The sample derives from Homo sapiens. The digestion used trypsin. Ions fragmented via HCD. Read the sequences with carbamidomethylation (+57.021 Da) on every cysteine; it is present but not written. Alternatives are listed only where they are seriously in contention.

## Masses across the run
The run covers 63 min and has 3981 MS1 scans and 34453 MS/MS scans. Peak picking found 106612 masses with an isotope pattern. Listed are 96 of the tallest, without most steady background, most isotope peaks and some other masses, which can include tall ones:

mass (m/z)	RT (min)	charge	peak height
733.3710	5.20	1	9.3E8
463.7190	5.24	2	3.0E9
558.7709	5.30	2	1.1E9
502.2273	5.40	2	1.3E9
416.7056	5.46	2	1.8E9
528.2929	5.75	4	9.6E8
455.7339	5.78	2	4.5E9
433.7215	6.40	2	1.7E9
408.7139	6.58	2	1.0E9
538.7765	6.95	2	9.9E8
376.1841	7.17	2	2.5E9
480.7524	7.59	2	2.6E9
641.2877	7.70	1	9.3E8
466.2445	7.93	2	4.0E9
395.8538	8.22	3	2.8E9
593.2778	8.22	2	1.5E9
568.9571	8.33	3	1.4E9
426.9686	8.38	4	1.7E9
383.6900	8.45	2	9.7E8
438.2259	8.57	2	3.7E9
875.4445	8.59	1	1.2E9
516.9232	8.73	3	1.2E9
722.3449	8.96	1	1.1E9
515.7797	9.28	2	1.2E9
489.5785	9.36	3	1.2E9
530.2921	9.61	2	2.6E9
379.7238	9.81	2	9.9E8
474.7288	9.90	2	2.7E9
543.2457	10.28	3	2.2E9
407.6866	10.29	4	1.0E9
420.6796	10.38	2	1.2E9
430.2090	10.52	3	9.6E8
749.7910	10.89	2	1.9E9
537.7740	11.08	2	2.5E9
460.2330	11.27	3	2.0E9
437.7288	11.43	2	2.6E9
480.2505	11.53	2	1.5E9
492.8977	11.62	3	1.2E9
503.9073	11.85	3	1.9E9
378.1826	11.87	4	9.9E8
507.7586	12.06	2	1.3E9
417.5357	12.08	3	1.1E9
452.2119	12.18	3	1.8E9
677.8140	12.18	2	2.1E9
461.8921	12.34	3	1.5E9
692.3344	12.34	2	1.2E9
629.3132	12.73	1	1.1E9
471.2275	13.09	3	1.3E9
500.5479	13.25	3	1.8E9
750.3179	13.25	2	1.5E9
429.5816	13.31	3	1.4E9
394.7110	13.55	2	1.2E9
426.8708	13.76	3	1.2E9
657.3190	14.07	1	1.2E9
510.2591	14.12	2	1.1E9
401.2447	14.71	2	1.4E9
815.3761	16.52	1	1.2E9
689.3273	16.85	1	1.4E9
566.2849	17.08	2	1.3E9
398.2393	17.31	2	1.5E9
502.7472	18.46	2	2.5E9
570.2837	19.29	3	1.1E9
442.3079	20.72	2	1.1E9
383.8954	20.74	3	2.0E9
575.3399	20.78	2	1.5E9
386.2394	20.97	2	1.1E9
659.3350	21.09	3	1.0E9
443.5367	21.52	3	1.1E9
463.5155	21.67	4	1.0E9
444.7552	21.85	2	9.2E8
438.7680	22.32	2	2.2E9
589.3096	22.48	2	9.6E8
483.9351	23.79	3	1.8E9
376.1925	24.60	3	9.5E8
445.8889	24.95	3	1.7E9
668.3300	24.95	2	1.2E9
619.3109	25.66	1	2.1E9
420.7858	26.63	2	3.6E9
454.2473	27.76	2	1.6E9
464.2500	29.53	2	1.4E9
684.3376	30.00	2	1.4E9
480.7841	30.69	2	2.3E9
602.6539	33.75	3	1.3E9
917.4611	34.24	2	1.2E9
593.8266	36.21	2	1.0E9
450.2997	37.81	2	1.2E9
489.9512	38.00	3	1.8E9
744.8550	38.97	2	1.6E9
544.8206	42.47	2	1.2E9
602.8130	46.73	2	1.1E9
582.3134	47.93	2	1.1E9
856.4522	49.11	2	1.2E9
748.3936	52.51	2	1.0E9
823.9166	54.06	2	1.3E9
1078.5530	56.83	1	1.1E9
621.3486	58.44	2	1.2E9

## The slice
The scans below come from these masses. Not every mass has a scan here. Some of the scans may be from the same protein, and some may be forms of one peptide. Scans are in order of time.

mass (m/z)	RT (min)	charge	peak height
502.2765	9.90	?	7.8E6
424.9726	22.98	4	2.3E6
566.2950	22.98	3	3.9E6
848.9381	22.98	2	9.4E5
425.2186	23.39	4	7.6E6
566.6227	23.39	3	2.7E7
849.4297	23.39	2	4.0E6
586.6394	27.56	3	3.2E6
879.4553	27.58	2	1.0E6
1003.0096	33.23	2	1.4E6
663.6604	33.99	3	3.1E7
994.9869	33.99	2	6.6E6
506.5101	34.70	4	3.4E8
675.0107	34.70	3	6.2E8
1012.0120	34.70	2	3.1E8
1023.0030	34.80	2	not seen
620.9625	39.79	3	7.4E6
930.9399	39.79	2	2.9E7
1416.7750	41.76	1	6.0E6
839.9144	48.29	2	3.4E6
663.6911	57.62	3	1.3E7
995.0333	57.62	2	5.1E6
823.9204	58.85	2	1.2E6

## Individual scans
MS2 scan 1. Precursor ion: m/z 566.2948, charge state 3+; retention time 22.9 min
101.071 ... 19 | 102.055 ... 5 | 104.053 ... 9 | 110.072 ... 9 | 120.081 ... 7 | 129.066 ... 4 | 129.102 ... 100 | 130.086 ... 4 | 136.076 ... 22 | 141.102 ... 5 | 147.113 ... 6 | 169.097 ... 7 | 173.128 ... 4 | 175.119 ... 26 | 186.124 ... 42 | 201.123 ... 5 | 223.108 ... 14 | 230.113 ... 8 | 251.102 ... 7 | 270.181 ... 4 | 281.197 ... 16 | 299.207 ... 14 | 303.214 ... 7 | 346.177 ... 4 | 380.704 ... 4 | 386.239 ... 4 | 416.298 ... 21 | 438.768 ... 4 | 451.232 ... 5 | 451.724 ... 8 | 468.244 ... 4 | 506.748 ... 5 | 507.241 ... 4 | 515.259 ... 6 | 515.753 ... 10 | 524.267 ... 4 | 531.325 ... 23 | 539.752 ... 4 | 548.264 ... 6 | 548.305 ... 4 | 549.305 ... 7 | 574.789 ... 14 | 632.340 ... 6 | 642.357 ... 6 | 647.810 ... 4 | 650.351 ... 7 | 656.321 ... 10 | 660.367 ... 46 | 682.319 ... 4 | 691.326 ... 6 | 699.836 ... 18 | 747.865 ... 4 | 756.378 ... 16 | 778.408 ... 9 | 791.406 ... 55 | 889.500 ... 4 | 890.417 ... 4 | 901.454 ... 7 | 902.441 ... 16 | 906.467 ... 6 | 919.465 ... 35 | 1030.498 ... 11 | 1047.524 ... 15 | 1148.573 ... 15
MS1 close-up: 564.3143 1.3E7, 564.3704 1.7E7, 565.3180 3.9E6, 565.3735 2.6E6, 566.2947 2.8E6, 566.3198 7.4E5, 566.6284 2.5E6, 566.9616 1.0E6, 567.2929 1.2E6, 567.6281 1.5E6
Peak assignments: 791.406: y6; 660.367: y5; 186.124: b2; 919.465: y7; 175.119: y1; 531.325: y4; 136.076: immonium Y; 416.298: y3; 101.071: immonium Q; 699.836: y11²⁺; 281.197: b3-H2O; 902.441: y7-NH3; 756.378: y12²⁺; 1148.573: y9; 1047.524: y8; 223.108: internal-SY-CO; 574.789: y9²⁺; 299.207: b3; 1030.498: y8-NH3; 515.753: y8-NH3²⁺; 656.321: y10²⁺; 104.053: immonium M; 778.408: b7; 230.113: internal-TQ; 451.724: y7-NH3²⁺; 549.305: b5; 251.102: internal-SY; 303.214: y2; 169.097: b2-NH3; 901.454: y7-H2O; 650.351: b6; 515.259: y8-H2O²⁺; 632.340: b6-H2O; 906.467: b8; 691.326: y11-NH3²⁺; 642.357: y5-H2O; 102.055: immonium E; 201.123: internal-LS; 141.102: b3-H2O²⁺; 451.232: y7-H2O²⁺; 524.267: y8²⁺; 747.865: y12-NH3²⁺; 386.239: b4; 647.810: y10-NH3²⁺; 173.128: internal-LS-CO; 380.704: b7-H2O²⁺
Peptide: GKLSYTQQMEDLKR
Conf.: 99%
From: Myosin-6 (MYH6, P13533)

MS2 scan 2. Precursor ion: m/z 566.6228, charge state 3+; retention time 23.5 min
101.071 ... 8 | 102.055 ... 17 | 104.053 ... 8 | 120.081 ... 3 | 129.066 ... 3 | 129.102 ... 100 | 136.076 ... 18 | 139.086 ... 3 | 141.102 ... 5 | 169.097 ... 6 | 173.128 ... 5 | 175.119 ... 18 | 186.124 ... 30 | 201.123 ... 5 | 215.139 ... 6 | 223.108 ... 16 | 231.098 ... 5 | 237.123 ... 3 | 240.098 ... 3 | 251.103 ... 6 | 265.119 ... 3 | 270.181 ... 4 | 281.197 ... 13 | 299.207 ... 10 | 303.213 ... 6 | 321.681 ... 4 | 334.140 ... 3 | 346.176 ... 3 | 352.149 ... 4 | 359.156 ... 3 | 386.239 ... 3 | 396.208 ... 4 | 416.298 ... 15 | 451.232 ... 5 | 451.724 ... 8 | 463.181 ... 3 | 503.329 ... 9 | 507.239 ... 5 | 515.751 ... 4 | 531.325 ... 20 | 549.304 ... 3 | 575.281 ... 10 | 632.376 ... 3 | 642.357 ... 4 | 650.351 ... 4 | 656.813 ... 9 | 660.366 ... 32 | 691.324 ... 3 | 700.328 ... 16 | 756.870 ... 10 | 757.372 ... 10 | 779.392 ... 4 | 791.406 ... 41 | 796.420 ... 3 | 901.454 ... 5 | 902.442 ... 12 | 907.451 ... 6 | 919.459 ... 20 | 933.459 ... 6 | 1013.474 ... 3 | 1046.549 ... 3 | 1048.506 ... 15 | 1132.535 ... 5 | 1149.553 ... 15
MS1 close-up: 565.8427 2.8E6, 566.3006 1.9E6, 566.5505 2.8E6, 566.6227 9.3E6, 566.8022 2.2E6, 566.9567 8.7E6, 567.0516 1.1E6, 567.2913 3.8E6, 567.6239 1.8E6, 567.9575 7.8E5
Relative to scan 1, the neutral mass is about 0.98 Da heavier. Shared peaks include that scan's b6, y1, y2, y3, y4, y5, y6 and y7. Moved by the same mass, divided by the ion's charge: that scan's b7 to 779.392, b8 to 907.451, y8 to 1048.506, y9 to 1149.553, y9²⁺ to 575.281.
Peak assignments: 791.406: y6; 660.366: y5; 186.124: b2; 919.459: y7; 531.325: y4; 175.119: y1; 136.076: immonium Y; 102.055: immonium E; 700.328: y11²⁺; 223.108: internal-SY-CO; 416.298: y3; 1048.506: y8; 1149.553: y9; 281.197: b3-H2O; 902.442: y7-NH3; 575.281: y9²⁺; 757.372: y12²⁺ iso1; 299.207: b3; 756.870: y12²⁺; 656.813: y10²⁺; 451.724: y7-NH3²⁺; 101.071: immonium Q; 104.053: immonium M; 303.213: y2; 251.103: internal-SY; 169.097: b2-NH3; 907.451: b8; 1132.535: y9-NH3; 201.123: internal-LS; 173.128: internal-LS-CO; 451.232: y7-H2O²⁺; 141.102: b3-H2O²⁺; 901.454: y7-H2O; 231.098: internal-TQ(deam); 779.392: b7; 650.351: b6; 642.357: y5-H2O; 321.681: y5-H2O²⁺; 352.149: internal-SYT; 515.751: y8-H2O²⁺; 396.208: y6²⁺; 386.239: b4; 691.324: y11-H2O²⁺; 334.140: internal-SYT-H2O; 237.123: internal-YT-CO; 549.304: b5; 359.156: internal-TQ(deam)Q; 265.119: internal-YT
Peptide: GKLSYTQ(deam)QMEDLKR
Conf.: 99%
From: Myosin-6 (MYH6, P13533)

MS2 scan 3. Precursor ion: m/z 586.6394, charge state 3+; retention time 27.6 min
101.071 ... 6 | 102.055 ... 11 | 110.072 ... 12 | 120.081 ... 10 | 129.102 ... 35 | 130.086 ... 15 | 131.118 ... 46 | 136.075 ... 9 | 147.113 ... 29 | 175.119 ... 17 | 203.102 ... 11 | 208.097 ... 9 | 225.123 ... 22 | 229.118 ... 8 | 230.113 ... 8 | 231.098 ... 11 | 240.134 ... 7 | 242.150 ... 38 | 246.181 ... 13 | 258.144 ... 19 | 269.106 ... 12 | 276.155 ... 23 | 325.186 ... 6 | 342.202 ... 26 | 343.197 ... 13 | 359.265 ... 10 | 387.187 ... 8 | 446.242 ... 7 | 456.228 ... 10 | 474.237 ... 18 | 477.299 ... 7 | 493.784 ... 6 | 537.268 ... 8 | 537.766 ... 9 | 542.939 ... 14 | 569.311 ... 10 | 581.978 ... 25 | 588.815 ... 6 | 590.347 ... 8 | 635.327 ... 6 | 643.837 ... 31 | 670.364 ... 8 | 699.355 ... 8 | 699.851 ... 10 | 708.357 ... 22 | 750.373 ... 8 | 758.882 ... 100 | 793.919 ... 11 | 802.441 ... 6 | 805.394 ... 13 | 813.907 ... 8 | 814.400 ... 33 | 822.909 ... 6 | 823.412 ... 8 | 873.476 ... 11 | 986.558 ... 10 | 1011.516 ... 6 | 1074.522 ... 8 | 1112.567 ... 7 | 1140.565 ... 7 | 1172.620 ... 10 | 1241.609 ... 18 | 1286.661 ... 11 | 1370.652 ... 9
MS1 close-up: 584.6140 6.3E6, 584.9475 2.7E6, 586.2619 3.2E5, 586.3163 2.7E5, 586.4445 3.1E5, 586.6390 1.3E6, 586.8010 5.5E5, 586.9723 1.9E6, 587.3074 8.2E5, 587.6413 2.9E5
Peak assignments: 758.882: y13²⁺; 242.150: b2; 129.102: y1-H2O; 814.400: y14-NH3²⁺; 643.837: y11²⁺; 147.113: y1; 276.155: y2; 225.123: b2-NH3; 708.357: y12²⁺; 258.144: y2-H2O; 130.086: y1-NH3; 343.197: b3; 231.098: internal-TE; 1286.661: y11; 203.102: y3²⁺; 102.055: immonium E; 873.476: y7; 986.558: y8; 1172.620: y10; 699.851: y12-NH3²⁺; 813.907: y14-H2O²⁺; 823.412: y14²⁺ iso1; 750.373: y13-NH3²⁺; 387.187: y3-H2O; 230.113: internal-QT; 699.355: y12-H2O²⁺; 1112.567: b10; 325.186: b3-H2O; 101.071: immonium Q; 493.784: y8²⁺; 822.909: y14²⁺; 635.327: y11-NH3²⁺; 802.441: y6
Peptide: LQTENGELARQLEEK
Conf.: 99%
From: Myosin-6 (MYH6, P13533)

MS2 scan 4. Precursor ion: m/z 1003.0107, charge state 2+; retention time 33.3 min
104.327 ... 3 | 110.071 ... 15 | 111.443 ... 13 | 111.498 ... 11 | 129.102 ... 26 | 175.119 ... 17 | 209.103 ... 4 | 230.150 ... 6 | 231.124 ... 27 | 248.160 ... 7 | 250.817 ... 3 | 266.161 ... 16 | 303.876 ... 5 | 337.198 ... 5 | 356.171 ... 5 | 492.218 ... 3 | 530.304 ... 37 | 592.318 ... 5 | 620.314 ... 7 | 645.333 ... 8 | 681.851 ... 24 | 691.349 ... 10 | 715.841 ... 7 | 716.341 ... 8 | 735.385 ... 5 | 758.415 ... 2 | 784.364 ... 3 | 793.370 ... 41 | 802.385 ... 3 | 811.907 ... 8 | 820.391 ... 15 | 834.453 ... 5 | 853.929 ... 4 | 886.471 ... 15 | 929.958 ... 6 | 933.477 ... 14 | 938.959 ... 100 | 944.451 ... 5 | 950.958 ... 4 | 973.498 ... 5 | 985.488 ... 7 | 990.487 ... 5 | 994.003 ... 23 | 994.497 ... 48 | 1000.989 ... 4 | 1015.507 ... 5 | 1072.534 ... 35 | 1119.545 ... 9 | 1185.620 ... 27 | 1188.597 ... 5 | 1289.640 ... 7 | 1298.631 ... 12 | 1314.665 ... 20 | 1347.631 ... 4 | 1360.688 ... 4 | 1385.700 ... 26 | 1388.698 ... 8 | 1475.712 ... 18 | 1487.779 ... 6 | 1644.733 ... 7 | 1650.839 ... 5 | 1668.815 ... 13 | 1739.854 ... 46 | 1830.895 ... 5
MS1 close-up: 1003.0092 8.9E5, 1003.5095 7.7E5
Peak assignments: 938.959: y17²⁺; 994.497: p-NH3²⁺; 1739.854: y16; 530.304: y4; 1072.534: y9; 1185.620: y10; 1385.700: y12; 994.003: p-H2O²⁺; 1314.665: y11; 1475.712: b14; 175.119: y1; 266.161: b2; 820.391: b8; 110.071: immonium H; 886.471: y7; 933.477: b9; 1668.815: y15; 691.349: b7; 1119.545: b11; 645.333: y5; 620.314: b6; 929.958: y17-H2O²⁺; 337.198: b3; 1015.507: y8; 1830.895: b17; 592.318: a6; 1360.688: b13; 209.103: internal-HA; 802.385: b8-H2O; 758.415: y6
Peptide: KHAD(-h2o)SVAELGEQIDNLQR
Conf.: 60%
Runners-up: KHADS(-h2o)VAELGEQIDNLQR (prob. 30%)
Same sequence; the site is what is uncertain.
From: Myosin-6 (MYH6, P13533) (or a close relative)

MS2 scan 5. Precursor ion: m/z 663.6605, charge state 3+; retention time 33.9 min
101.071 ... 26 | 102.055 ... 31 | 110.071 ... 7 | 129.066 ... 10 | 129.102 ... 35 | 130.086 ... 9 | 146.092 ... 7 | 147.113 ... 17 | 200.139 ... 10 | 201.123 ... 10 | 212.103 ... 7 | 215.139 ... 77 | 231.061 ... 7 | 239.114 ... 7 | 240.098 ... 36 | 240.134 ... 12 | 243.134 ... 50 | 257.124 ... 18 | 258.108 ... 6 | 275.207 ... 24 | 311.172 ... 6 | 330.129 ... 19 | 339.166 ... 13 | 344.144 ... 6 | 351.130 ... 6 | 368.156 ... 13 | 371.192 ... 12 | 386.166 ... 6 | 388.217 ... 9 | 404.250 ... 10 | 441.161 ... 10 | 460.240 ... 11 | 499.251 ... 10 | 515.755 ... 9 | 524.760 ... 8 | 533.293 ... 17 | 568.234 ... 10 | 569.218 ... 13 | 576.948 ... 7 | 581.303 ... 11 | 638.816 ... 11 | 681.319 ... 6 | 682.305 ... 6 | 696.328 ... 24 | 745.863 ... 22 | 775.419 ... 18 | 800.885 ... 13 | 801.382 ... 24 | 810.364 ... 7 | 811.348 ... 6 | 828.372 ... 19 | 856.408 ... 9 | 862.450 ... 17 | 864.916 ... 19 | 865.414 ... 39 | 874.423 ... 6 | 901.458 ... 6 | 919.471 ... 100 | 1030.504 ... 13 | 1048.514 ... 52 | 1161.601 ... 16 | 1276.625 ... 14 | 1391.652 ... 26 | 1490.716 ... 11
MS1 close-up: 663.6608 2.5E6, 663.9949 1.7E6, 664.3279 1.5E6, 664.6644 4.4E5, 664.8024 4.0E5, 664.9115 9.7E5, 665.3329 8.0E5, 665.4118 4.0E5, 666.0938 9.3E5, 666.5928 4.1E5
Peak assignments: 919.471: y8; 215.139: a2; 1048.514: y9; 243.134: b2; 865.414: y15-NH3²⁺; 240.098: internal-EQ-H2O; 129.102: y1-H2O; 102.055: immonium E; 101.071: immonium Q; 1391.652: y12; 696.328: y12²⁺; 275.207: y2; 801.382: y14-NH3²⁺; 745.863: y13²⁺; 330.129: internal-VDD; 864.916: y15-H2O²⁺; 828.372: b7; 775.419: y6; 257.124: internal-QQ; 147.113: y1; 862.450: y7; 533.293: y4; 1161.601: y10; 1276.625: y11; 800.885: y14-H2O²⁺; 1030.504: y9-H2O; 368.156: internal-EQQ-H2O; 371.192: b3; 581.303: y10²⁺; 460.240: y8²⁺; 638.816: y11²⁺; 1490.716: y13; 201.123: internal-SL; 404.250: y3; 499.251: b4; 515.755: y9-H2O²⁺; 130.086: y1-NH3; 388.217: y6²⁺; 524.760: y9²⁺; 231.061: internal-DD; 810.364: b7-H2O; 811.348: b7-NH3; 258.108: internal-EQ; 344.144: internal-DDL; 901.458: y8-H2O; 386.166: internal-EQQ
Peptide: LEQQVDDLEGSLEQ(deam)EKK
Conf.: 99%
From: Myosin-6 (MYH6, P13533) (or a close relative)

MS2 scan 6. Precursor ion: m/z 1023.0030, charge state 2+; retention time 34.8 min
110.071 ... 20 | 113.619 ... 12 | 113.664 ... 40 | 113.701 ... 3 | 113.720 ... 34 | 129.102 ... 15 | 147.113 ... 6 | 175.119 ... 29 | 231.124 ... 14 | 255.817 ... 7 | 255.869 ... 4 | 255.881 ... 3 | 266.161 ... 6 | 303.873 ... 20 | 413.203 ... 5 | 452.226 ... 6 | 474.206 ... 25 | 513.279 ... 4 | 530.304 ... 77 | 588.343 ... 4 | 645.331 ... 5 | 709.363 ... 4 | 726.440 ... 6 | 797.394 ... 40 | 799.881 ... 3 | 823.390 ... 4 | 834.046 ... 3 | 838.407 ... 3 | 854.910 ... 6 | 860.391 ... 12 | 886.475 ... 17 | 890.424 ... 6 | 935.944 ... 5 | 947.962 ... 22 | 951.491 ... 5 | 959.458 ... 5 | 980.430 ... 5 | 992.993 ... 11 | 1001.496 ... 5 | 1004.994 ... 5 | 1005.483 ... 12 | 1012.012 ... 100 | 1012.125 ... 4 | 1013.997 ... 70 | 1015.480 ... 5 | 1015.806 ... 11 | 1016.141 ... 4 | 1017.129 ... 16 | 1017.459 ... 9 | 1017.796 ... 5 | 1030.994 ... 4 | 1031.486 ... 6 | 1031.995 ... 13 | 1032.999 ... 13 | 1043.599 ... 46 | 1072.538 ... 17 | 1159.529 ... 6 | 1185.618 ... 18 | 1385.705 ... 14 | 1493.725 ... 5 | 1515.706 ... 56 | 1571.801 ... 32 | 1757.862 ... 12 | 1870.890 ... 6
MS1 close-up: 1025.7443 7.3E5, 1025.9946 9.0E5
Peak assignments: 530.304: y4; 1013.997: p-H2O²⁺; 1515.706: b14; 1571.801: y14; 175.119: y1; 474.206: b4; 110.071: immonium H; 1185.618: y10; 1072.538: y9; 886.475: y7; 1385.705: y12; 860.391: b8; 266.161: b2; 854.910: y15²⁺; 1870.890: b17; 890.424: y16²⁺; 1159.529: b11; 645.331: y5; 935.944: b17²⁺; 513.279: y4-NH3
Peptide: KHADSVAELGEQIDNLQR with a sodium ion in place of a proton (+21.982 Da); the site is not settled
Conf.: 90%
From: Myosin-6 (MYH6, P13533) (or a close relative)

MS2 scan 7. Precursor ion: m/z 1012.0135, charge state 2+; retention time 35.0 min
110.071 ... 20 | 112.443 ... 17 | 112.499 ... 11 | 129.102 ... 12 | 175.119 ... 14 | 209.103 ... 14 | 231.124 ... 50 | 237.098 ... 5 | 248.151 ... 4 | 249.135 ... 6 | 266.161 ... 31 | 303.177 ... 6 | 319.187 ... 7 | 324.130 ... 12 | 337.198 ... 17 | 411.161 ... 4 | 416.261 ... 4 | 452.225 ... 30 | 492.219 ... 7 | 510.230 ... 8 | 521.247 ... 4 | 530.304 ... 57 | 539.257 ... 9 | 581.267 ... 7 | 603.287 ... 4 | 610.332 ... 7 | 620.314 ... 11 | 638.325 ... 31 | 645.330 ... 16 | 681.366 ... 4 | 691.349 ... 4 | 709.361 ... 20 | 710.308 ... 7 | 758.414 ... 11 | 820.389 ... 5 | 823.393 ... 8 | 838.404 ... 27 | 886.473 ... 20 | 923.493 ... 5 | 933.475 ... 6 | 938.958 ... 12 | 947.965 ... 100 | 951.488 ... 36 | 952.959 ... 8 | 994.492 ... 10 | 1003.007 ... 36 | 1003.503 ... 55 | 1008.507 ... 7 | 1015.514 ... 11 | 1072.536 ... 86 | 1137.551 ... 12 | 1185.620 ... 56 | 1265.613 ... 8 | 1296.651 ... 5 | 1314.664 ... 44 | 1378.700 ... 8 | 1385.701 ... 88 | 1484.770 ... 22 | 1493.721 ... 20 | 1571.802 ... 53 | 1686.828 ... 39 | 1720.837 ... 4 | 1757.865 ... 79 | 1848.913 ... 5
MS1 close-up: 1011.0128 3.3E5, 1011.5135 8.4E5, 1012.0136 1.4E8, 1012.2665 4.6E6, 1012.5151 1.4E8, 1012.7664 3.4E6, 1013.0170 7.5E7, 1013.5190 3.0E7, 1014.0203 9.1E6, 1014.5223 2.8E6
Compared with scan 6, this peptide measures about 21.98 Da lighter. The peaks in common include scan 6's y1, y4, y5, y7, y9, y10, y12 and y14. Moved by the same mass: that scan's b4 to 452.225, b8 to 838.404, b11 to 1137.551, b14 to 1493.721, b17 to 1848.913.
Peak assignments: 947.965: y17²⁺; 1385.701: y12; 1072.536: y9; 1757.865: y16; 530.304: y4; 1185.620: y10; 1003.503: p-NH3²⁺; 1571.802: y14; 1314.664: y11; 1686.828: y15; 1003.007: p-H2O²⁺; 951.488: b9; 266.161: b2; 638.325: b6; 452.225: b4; 838.404: b8; 1484.770: y13; 110.071: immonium H; 709.361: b7; 886.473: y7; 1493.721: b14; 337.198: b3; 645.330: y5; 209.103: internal-HA; 175.119: y1; 938.958: y17-H2O²⁺; 1137.551: b11; 324.130: internal-HAD; 620.314: b6-H2O; 1015.514: y8; 758.414: y6; 539.257: b5; 1378.700: b13; 1265.613: b12; 319.187: b3-H2O; 1008.507: b10; 610.332: a6; 933.475: b9-H2O; 303.177: y2; 249.135: b2-NH3; 1296.651: y11-H2O; 820.389: b8-H2O; 923.493: a9; 1848.913: b17; 1720.837: b16; 521.247: b5-H2O; 411.161: internal-HADS; 248.151: b2-H2O; 416.261: y3; 691.349: b7-H2O; 681.366: a7
Peptide: KHADSVAELGEQIDNLQR
Conf.: 99%
From: Myosin-6 (MYH6, P13533) (or a close relative)

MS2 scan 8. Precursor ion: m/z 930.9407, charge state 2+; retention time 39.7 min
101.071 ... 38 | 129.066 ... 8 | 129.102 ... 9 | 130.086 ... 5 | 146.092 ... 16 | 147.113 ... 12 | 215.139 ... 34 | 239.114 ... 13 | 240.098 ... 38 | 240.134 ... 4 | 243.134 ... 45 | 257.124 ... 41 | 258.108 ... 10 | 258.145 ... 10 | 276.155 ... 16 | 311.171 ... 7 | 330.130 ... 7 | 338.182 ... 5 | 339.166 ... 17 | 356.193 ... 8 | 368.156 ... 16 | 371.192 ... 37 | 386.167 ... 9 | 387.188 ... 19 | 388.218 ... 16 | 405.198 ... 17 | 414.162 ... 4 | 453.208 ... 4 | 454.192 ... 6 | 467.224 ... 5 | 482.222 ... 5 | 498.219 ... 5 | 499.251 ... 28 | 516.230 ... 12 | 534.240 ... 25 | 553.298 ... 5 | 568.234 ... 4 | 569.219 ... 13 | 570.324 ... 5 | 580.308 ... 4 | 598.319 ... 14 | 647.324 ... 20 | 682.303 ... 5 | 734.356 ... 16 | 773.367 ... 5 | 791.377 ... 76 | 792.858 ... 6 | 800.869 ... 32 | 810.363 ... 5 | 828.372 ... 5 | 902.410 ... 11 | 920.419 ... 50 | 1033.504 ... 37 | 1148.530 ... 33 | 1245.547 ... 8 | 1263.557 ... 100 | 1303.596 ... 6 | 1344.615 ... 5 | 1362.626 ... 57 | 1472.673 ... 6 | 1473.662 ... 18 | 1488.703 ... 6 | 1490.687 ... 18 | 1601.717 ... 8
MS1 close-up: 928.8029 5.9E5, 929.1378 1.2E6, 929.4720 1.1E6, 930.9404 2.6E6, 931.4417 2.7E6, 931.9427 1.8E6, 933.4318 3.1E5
Against scan 5, this peptide measures about 128.09 Da lighter. Recurring here: scan 5's b2, b3, b4, b7 and y1. Shifted by that mass: that scan's y3 to 276.155 (y2 here), y4 to 405.198 (y3 here), y6 to 647.324 (y5 here), y7 to 734.356 (y6 here), y8 to 791.377 (y7 here).
Peak assignments: 1263.557: y11; 791.377: y7; 1362.626: y12; 920.419: y8; 243.134: b2; 257.124: internal-QQ; 240.098: internal-EQ-H2O; 101.071: immonium Q; 371.192: b3; 1033.504: y9; 215.139: a2; 1148.530: y10; 800.869: y14-H2O²⁺; 499.251: b4; 534.240: y4; 647.324: y5; 387.188: y3-H2O; 1473.662: y13-NH3; 1490.687: y13; 405.198: y3; 734.356: y6; 368.156: internal-EQQ-H2O; 276.155: y2; 598.319: b5; 516.230: y4-H2O; 147.113: y1; 902.410: y8-H2O; 258.145: y2-H2O; 258.108: internal-EQ; 129.102: y1-H2O; 386.167: internal-EQQ; 1245.547: y11-H2O; 1601.717: y14-NH3; 356.193: internal-QQV; 330.130: internal-VDD; 1472.673: y13-H2O; 773.367: y7-H2O; 570.324: a5; 482.222: b4-NH3; 828.372: b7; 1344.615: y12-H2O; 130.086: y1-NH3; 810.363: b7-H2O; 580.308: b5-H2O
Peptide: LEQQVDDLEGSLEQ(deam)EK
Conf.: 99%
From: Myosin-6 (MYH6, P13533) (or a close relative)

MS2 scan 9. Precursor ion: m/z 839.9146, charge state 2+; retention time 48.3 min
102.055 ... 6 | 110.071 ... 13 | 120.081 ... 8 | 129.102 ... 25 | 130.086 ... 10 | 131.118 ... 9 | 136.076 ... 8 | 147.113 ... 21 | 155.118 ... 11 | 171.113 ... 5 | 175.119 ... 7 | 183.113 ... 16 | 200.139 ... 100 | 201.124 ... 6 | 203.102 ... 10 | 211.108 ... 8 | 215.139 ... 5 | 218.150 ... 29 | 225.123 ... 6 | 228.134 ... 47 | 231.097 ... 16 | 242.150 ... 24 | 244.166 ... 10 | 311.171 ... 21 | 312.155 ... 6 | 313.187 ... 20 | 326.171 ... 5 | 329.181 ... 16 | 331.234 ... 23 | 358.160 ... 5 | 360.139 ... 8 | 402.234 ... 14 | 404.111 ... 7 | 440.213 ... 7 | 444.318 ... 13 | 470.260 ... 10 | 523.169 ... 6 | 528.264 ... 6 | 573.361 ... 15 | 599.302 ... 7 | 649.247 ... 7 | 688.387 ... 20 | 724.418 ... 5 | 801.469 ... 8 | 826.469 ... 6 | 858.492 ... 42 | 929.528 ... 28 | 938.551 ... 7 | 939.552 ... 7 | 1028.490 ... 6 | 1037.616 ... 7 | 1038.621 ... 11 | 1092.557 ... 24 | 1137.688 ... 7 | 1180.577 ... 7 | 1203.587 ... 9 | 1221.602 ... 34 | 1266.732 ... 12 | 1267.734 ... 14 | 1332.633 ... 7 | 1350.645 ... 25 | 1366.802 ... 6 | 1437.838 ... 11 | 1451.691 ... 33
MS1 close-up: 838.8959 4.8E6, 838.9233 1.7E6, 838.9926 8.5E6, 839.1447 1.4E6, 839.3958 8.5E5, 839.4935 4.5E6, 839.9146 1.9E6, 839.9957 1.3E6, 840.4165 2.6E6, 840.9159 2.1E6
Peak assignments: 200.139: a2; 228.134: b2; 858.492: y8; 1221.602: y11; 1451.691: y13; 218.150: y2; 929.528: y9; 1350.645: y12; 129.102: y1-H2O; 1092.557: y10; 242.150: internal-AGL; 331.234: y3; 147.113: y1; 311.171: b3-H2O; 688.387: y6; 231.097: internal-TE; 329.181: b3; 573.361: y5; 444.318: y4; 203.102: internal-TE-CO; 130.086: y1-NH3; 1203.587: y11-H2O; 360.139: internal-TEE; 801.469: y7; 211.108: b2-NH3; 440.213: b4-H2O; 1332.633: y12-H2O; 312.155: b3-NH3; 102.055: immonium E; 523.169: internal-TEEM(diox); 201.124: y2-NH3; 215.139: internal-LT; 171.113: internal-GL; 358.160: internal-LDE
Peptide: NLTEEM(diox)AGLDEIIAK
Conf.: 90%
From: Myosin-6 (MYH6, P13533) (or a close relative)

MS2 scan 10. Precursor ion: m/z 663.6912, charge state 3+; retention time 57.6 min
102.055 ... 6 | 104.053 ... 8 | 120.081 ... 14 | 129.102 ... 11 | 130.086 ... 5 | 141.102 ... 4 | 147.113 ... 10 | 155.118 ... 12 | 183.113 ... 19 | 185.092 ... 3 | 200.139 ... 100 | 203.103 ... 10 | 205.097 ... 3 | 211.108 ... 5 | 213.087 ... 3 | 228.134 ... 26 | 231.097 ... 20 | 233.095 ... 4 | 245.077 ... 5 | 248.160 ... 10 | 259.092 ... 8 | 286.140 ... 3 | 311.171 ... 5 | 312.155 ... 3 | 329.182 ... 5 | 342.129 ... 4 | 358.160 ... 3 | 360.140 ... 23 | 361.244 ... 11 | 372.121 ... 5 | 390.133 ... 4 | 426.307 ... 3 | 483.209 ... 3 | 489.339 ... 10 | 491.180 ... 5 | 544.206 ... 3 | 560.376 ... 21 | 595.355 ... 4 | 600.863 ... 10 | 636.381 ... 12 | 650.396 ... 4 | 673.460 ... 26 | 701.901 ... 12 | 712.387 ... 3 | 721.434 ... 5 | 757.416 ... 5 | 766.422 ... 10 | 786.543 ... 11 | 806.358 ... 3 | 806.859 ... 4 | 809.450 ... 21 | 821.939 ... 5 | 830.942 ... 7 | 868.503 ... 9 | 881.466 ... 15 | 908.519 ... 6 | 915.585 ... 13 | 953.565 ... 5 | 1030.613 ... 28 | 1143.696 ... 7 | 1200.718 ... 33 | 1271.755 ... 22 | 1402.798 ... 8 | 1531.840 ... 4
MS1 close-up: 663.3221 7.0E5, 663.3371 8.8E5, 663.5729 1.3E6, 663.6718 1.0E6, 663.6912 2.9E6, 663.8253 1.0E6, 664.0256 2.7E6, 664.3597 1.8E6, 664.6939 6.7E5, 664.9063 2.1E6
Compared with scan 9, this peptide measures about 310.24 Da heavier. Shared peaks include scan 9's b2, b3 and y1. Moved by the same mass: scan 9's y10 to 1402.798 (y13 here), y11 to 1531.840 (y14 here).
Peak assignments: 200.139: a2; 1200.718: y11; 1030.613: y9; 673.460: y6; 228.134: b2; 360.140: internal-TEE; 1271.755: y12; 560.376: y5; 231.097: internal-TE; 881.466: y16²⁺; 915.585: y8; 636.381: y12²⁺; 701.901: y13²⁺; 129.102: y1-H2O; 786.543: y7; 361.244: y3; 203.103: internal-TE-CO; 766.422: y14²⁺; 489.339: y4; 248.160: y2; 147.113: y1; 600.863: y11²⁺; 259.092: internal-EE; 104.053: immonium M; 1402.798: y13; 1143.696: y10; 830.942: y15²⁺; 102.055: immonium E; 329.182: b3; 757.416: y14-H2O²⁺; 311.171: b3-H2O; 130.086: y1-NH3; 245.077: internal-DE; 491.180: internal-TEEM; 211.108: b2-NH3; 821.939: y15-H2O²⁺; 372.121: internal-EEM-H2O; 1531.840: y14; 342.129: internal-TEE-H2O; 390.133: internal-EEM; 426.307: internal-IIAK; 358.160: internal-LDE; 312.155: b3-NH3; 213.087: internal-TE-H2O; 286.140: internal-GLD
Peptide: NLTEEMAGLDEIIAKLTK
Conf.: 99%
From: Myosin-6 (MYH6, P13533) (or a close relative)

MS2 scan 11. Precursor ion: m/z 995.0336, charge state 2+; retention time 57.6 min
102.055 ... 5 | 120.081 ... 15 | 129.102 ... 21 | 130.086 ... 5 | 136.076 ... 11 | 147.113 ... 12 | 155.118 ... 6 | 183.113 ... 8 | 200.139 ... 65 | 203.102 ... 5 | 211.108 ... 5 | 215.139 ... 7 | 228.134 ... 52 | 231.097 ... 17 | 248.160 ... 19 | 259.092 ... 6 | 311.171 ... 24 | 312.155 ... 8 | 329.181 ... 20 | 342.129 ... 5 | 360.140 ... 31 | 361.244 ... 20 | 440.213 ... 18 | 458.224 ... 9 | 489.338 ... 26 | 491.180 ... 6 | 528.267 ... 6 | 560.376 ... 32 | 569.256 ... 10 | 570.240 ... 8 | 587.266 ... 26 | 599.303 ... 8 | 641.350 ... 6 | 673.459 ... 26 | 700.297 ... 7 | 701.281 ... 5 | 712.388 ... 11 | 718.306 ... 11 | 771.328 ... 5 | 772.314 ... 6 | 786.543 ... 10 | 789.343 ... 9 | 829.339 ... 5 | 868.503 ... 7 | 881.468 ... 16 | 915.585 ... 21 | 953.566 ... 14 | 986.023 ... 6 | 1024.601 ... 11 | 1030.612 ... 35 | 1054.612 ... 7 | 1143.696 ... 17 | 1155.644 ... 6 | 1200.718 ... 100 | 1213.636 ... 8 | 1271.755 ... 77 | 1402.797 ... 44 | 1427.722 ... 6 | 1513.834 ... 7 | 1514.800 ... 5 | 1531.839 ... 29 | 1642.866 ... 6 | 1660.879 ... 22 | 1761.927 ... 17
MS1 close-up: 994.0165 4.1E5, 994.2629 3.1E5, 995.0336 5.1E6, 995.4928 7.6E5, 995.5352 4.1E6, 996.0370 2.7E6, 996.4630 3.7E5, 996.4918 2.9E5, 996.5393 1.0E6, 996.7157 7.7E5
The same neutral mass as scan 10, in a different charge state and at about the same time. Shared peaks include that scan's y8, y9, y10, y11, y12, y13, y14 and y16²⁺.
Peak assignments: 1200.718: y11; 1271.755: y12; 200.139: a2; 228.134: b2; 1402.797: y13; 1030.612: y9; 560.376: y5; 360.140: internal-TEE; 1531.839: y14; 587.266: b5; 489.338: y4; 673.459: y6; 311.171: b3-H2O; 1660.879: y15; 129.102: y1-H2O; 915.585: y8; 329.181: b3; 361.244: y3; 248.160: y2; 440.213: b4-H2O; 1143.696: y10; 1761.927: y16; 231.097: internal-TE; 881.468: y16²⁺; 147.113: y1; 718.306: b6; 786.543: y7; 569.256: b5-H2O; 458.224: b4; 789.343: b7; 312.155: b3-NH3; 570.240: b5-NH3; 700.297: b6-H2O; 1513.834: y14-H2O; 215.139: internal-LT; 259.092: internal-EE; 772.314: b7-NH3; 1642.866: y15-H2O; 986.023: p-H2O²⁺; 491.180: internal-TEEM; 771.328: b7-H2O; 1514.800: y14-NH3; 829.339: b8-NH3; 130.086: y1-NH3; 211.108: b2-NH3; 102.055: immonium E; 203.102: internal-TE-CO; 342.129: internal-TEE-H2O; 701.281: b6-NH3
Peptide: NLTEEMAGLDEIIAKLTK
Conf.: 99%
From: Myosin-6 (MYH6, P13533) (or a close relative)

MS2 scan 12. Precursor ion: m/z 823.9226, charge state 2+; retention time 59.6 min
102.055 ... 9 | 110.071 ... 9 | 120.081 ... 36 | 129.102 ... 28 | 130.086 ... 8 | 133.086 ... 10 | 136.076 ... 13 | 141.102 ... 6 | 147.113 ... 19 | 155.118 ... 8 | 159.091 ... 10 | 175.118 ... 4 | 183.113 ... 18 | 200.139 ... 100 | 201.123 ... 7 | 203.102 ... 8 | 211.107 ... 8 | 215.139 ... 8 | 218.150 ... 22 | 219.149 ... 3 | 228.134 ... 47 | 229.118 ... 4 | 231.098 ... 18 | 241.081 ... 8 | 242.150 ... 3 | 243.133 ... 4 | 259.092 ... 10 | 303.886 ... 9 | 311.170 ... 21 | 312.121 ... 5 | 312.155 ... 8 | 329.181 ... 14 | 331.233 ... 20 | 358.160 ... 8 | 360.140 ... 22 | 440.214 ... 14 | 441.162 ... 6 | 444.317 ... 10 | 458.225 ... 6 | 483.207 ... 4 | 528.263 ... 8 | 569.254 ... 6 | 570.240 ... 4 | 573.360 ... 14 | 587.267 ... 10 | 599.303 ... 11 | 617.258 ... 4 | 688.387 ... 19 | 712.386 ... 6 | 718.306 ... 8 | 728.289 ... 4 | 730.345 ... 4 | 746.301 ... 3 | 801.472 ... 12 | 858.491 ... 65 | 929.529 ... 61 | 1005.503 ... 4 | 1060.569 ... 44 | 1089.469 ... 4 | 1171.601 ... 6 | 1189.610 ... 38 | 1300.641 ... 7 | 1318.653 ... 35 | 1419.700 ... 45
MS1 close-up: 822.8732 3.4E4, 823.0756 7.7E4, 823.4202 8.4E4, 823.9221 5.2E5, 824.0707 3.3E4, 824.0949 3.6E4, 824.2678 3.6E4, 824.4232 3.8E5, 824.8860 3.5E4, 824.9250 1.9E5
Against scan 9, this peptide measures about 31.98 Da lighter. The peaks in common include that scan's y2, y3, y4, y5, y6, y7, y8 and y9. Shifted by that mass: scan 9's y10 to 1060.569, y11 to 1189.610, y12 to 1318.653, y13 to 1419.700.
Peak assignments: 200.139: a2; 858.491: y8; 929.529: y9; 228.134: b2; 1419.700: y13; 1060.569: y10; 1189.610: y11; 1318.653: y12; 129.102: y1-H2O; 218.150: y2; 360.140: internal-TEE; 311.170: b3-H2O; 331.233: y3; 147.113: y1; 688.387: y6; 231.098: internal-TE; 329.181: b3; 573.360: y5; 440.214: b4-H2O; 801.472: y7; 444.317: y4; 587.267: b5; 259.092: internal-EE; 102.055: immonium E; 215.139: internal-LT; 203.102: internal-TE-CO; 130.086: y1-NH3; 718.306: b6; 358.160: internal-LDE; 211.107: b2-NH3; 241.081: internal-EE-H2O; 312.155: b3-NH3; 201.123: y2-NH3; 1300.641: y12-H2O; 458.225: b4; 1171.601: y11-H2O; 569.254: b5-H2O; 229.118: internal-LD; 243.133: internal-EI; 570.240: b5-NH3; 242.150: internal-AGL
Peptide: NLTEEMAGLDEIIAK
Conf.: 99%
From: Myosin-6 (MYH6, P13533) (or a close relative)

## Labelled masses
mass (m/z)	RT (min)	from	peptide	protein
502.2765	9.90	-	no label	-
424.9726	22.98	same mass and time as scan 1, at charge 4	GKLSYTQQMEDLKR	MYH6
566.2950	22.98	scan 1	GKLSYTQQMEDLKR	MYH6
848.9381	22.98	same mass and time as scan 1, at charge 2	GKLSYTQQMEDLKR	MYH6
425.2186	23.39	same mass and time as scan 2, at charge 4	GKLSYTQ(deam)QMEDLKR	MYH6
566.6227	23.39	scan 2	GKLSYTQ(deam)QMEDLKR	MYH6
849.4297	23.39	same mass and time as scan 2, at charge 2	GKLSYTQ(deam)QMEDLKR	MYH6
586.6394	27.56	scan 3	LQTENGELARQLEEK	MYH6
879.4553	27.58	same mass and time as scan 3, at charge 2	LQTENGELARQLEEK	MYH6
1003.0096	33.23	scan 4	KHAD(-h2o)SVAELGEQIDNLQR (site uncertain)	MYH6 (or a close relative)
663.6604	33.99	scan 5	LEQQVDDLEGSLEQ(deam)EKK	MYH6 (or a close relative)
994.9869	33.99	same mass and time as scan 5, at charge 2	LEQQVDDLEGSLEQ(deam)EKK	MYH6 (or a close relative)
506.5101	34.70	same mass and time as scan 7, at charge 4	KHADSVAELGEQIDNLQR	MYH6 (or a close relative)
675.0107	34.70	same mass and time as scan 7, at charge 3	KHADSVAELGEQIDNLQR	MYH6 (or a close relative)
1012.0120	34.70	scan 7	KHADSVAELGEQIDNLQR	MYH6 (or a close relative)
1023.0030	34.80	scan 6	KHADSVAELGEQIDNLQR with a sodium ion in place of a proton (+21.982 Da); the site is not settled	MYH6 (or a close relative)
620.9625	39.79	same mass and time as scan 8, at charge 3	LEQQVDDLEGSLEQ(deam)EK	MYH6 (or a close relative)
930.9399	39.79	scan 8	LEQQVDDLEGSLEQ(deam)EK	MYH6 (or a close relative)
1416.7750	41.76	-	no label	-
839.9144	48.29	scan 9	NLTEEM(diox)AGLDEIIAK	MYH6 (or a close relative)
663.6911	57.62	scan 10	NLTEEMAGLDEIIAKLTK	MYH6 (or a close relative)
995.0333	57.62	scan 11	NLTEEMAGLDEIIAKLTK	MYH6 (or a close relative)
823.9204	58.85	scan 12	NLTEEMAGLDEIIAK	MYH6 (or a close relative)

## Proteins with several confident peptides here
- Scans 1, 2, 3, 4, 5, 6, 7, 8, 9, 10, 11 and 12: 7 peptides of Myosin-6 (MYH6, P13533). These scans cover residues 979-996, 1029-1045, 1197-1214, 1282-1296 and 1306-1319 of its 1939 residues. 5 of the peptides could also come from a close relative.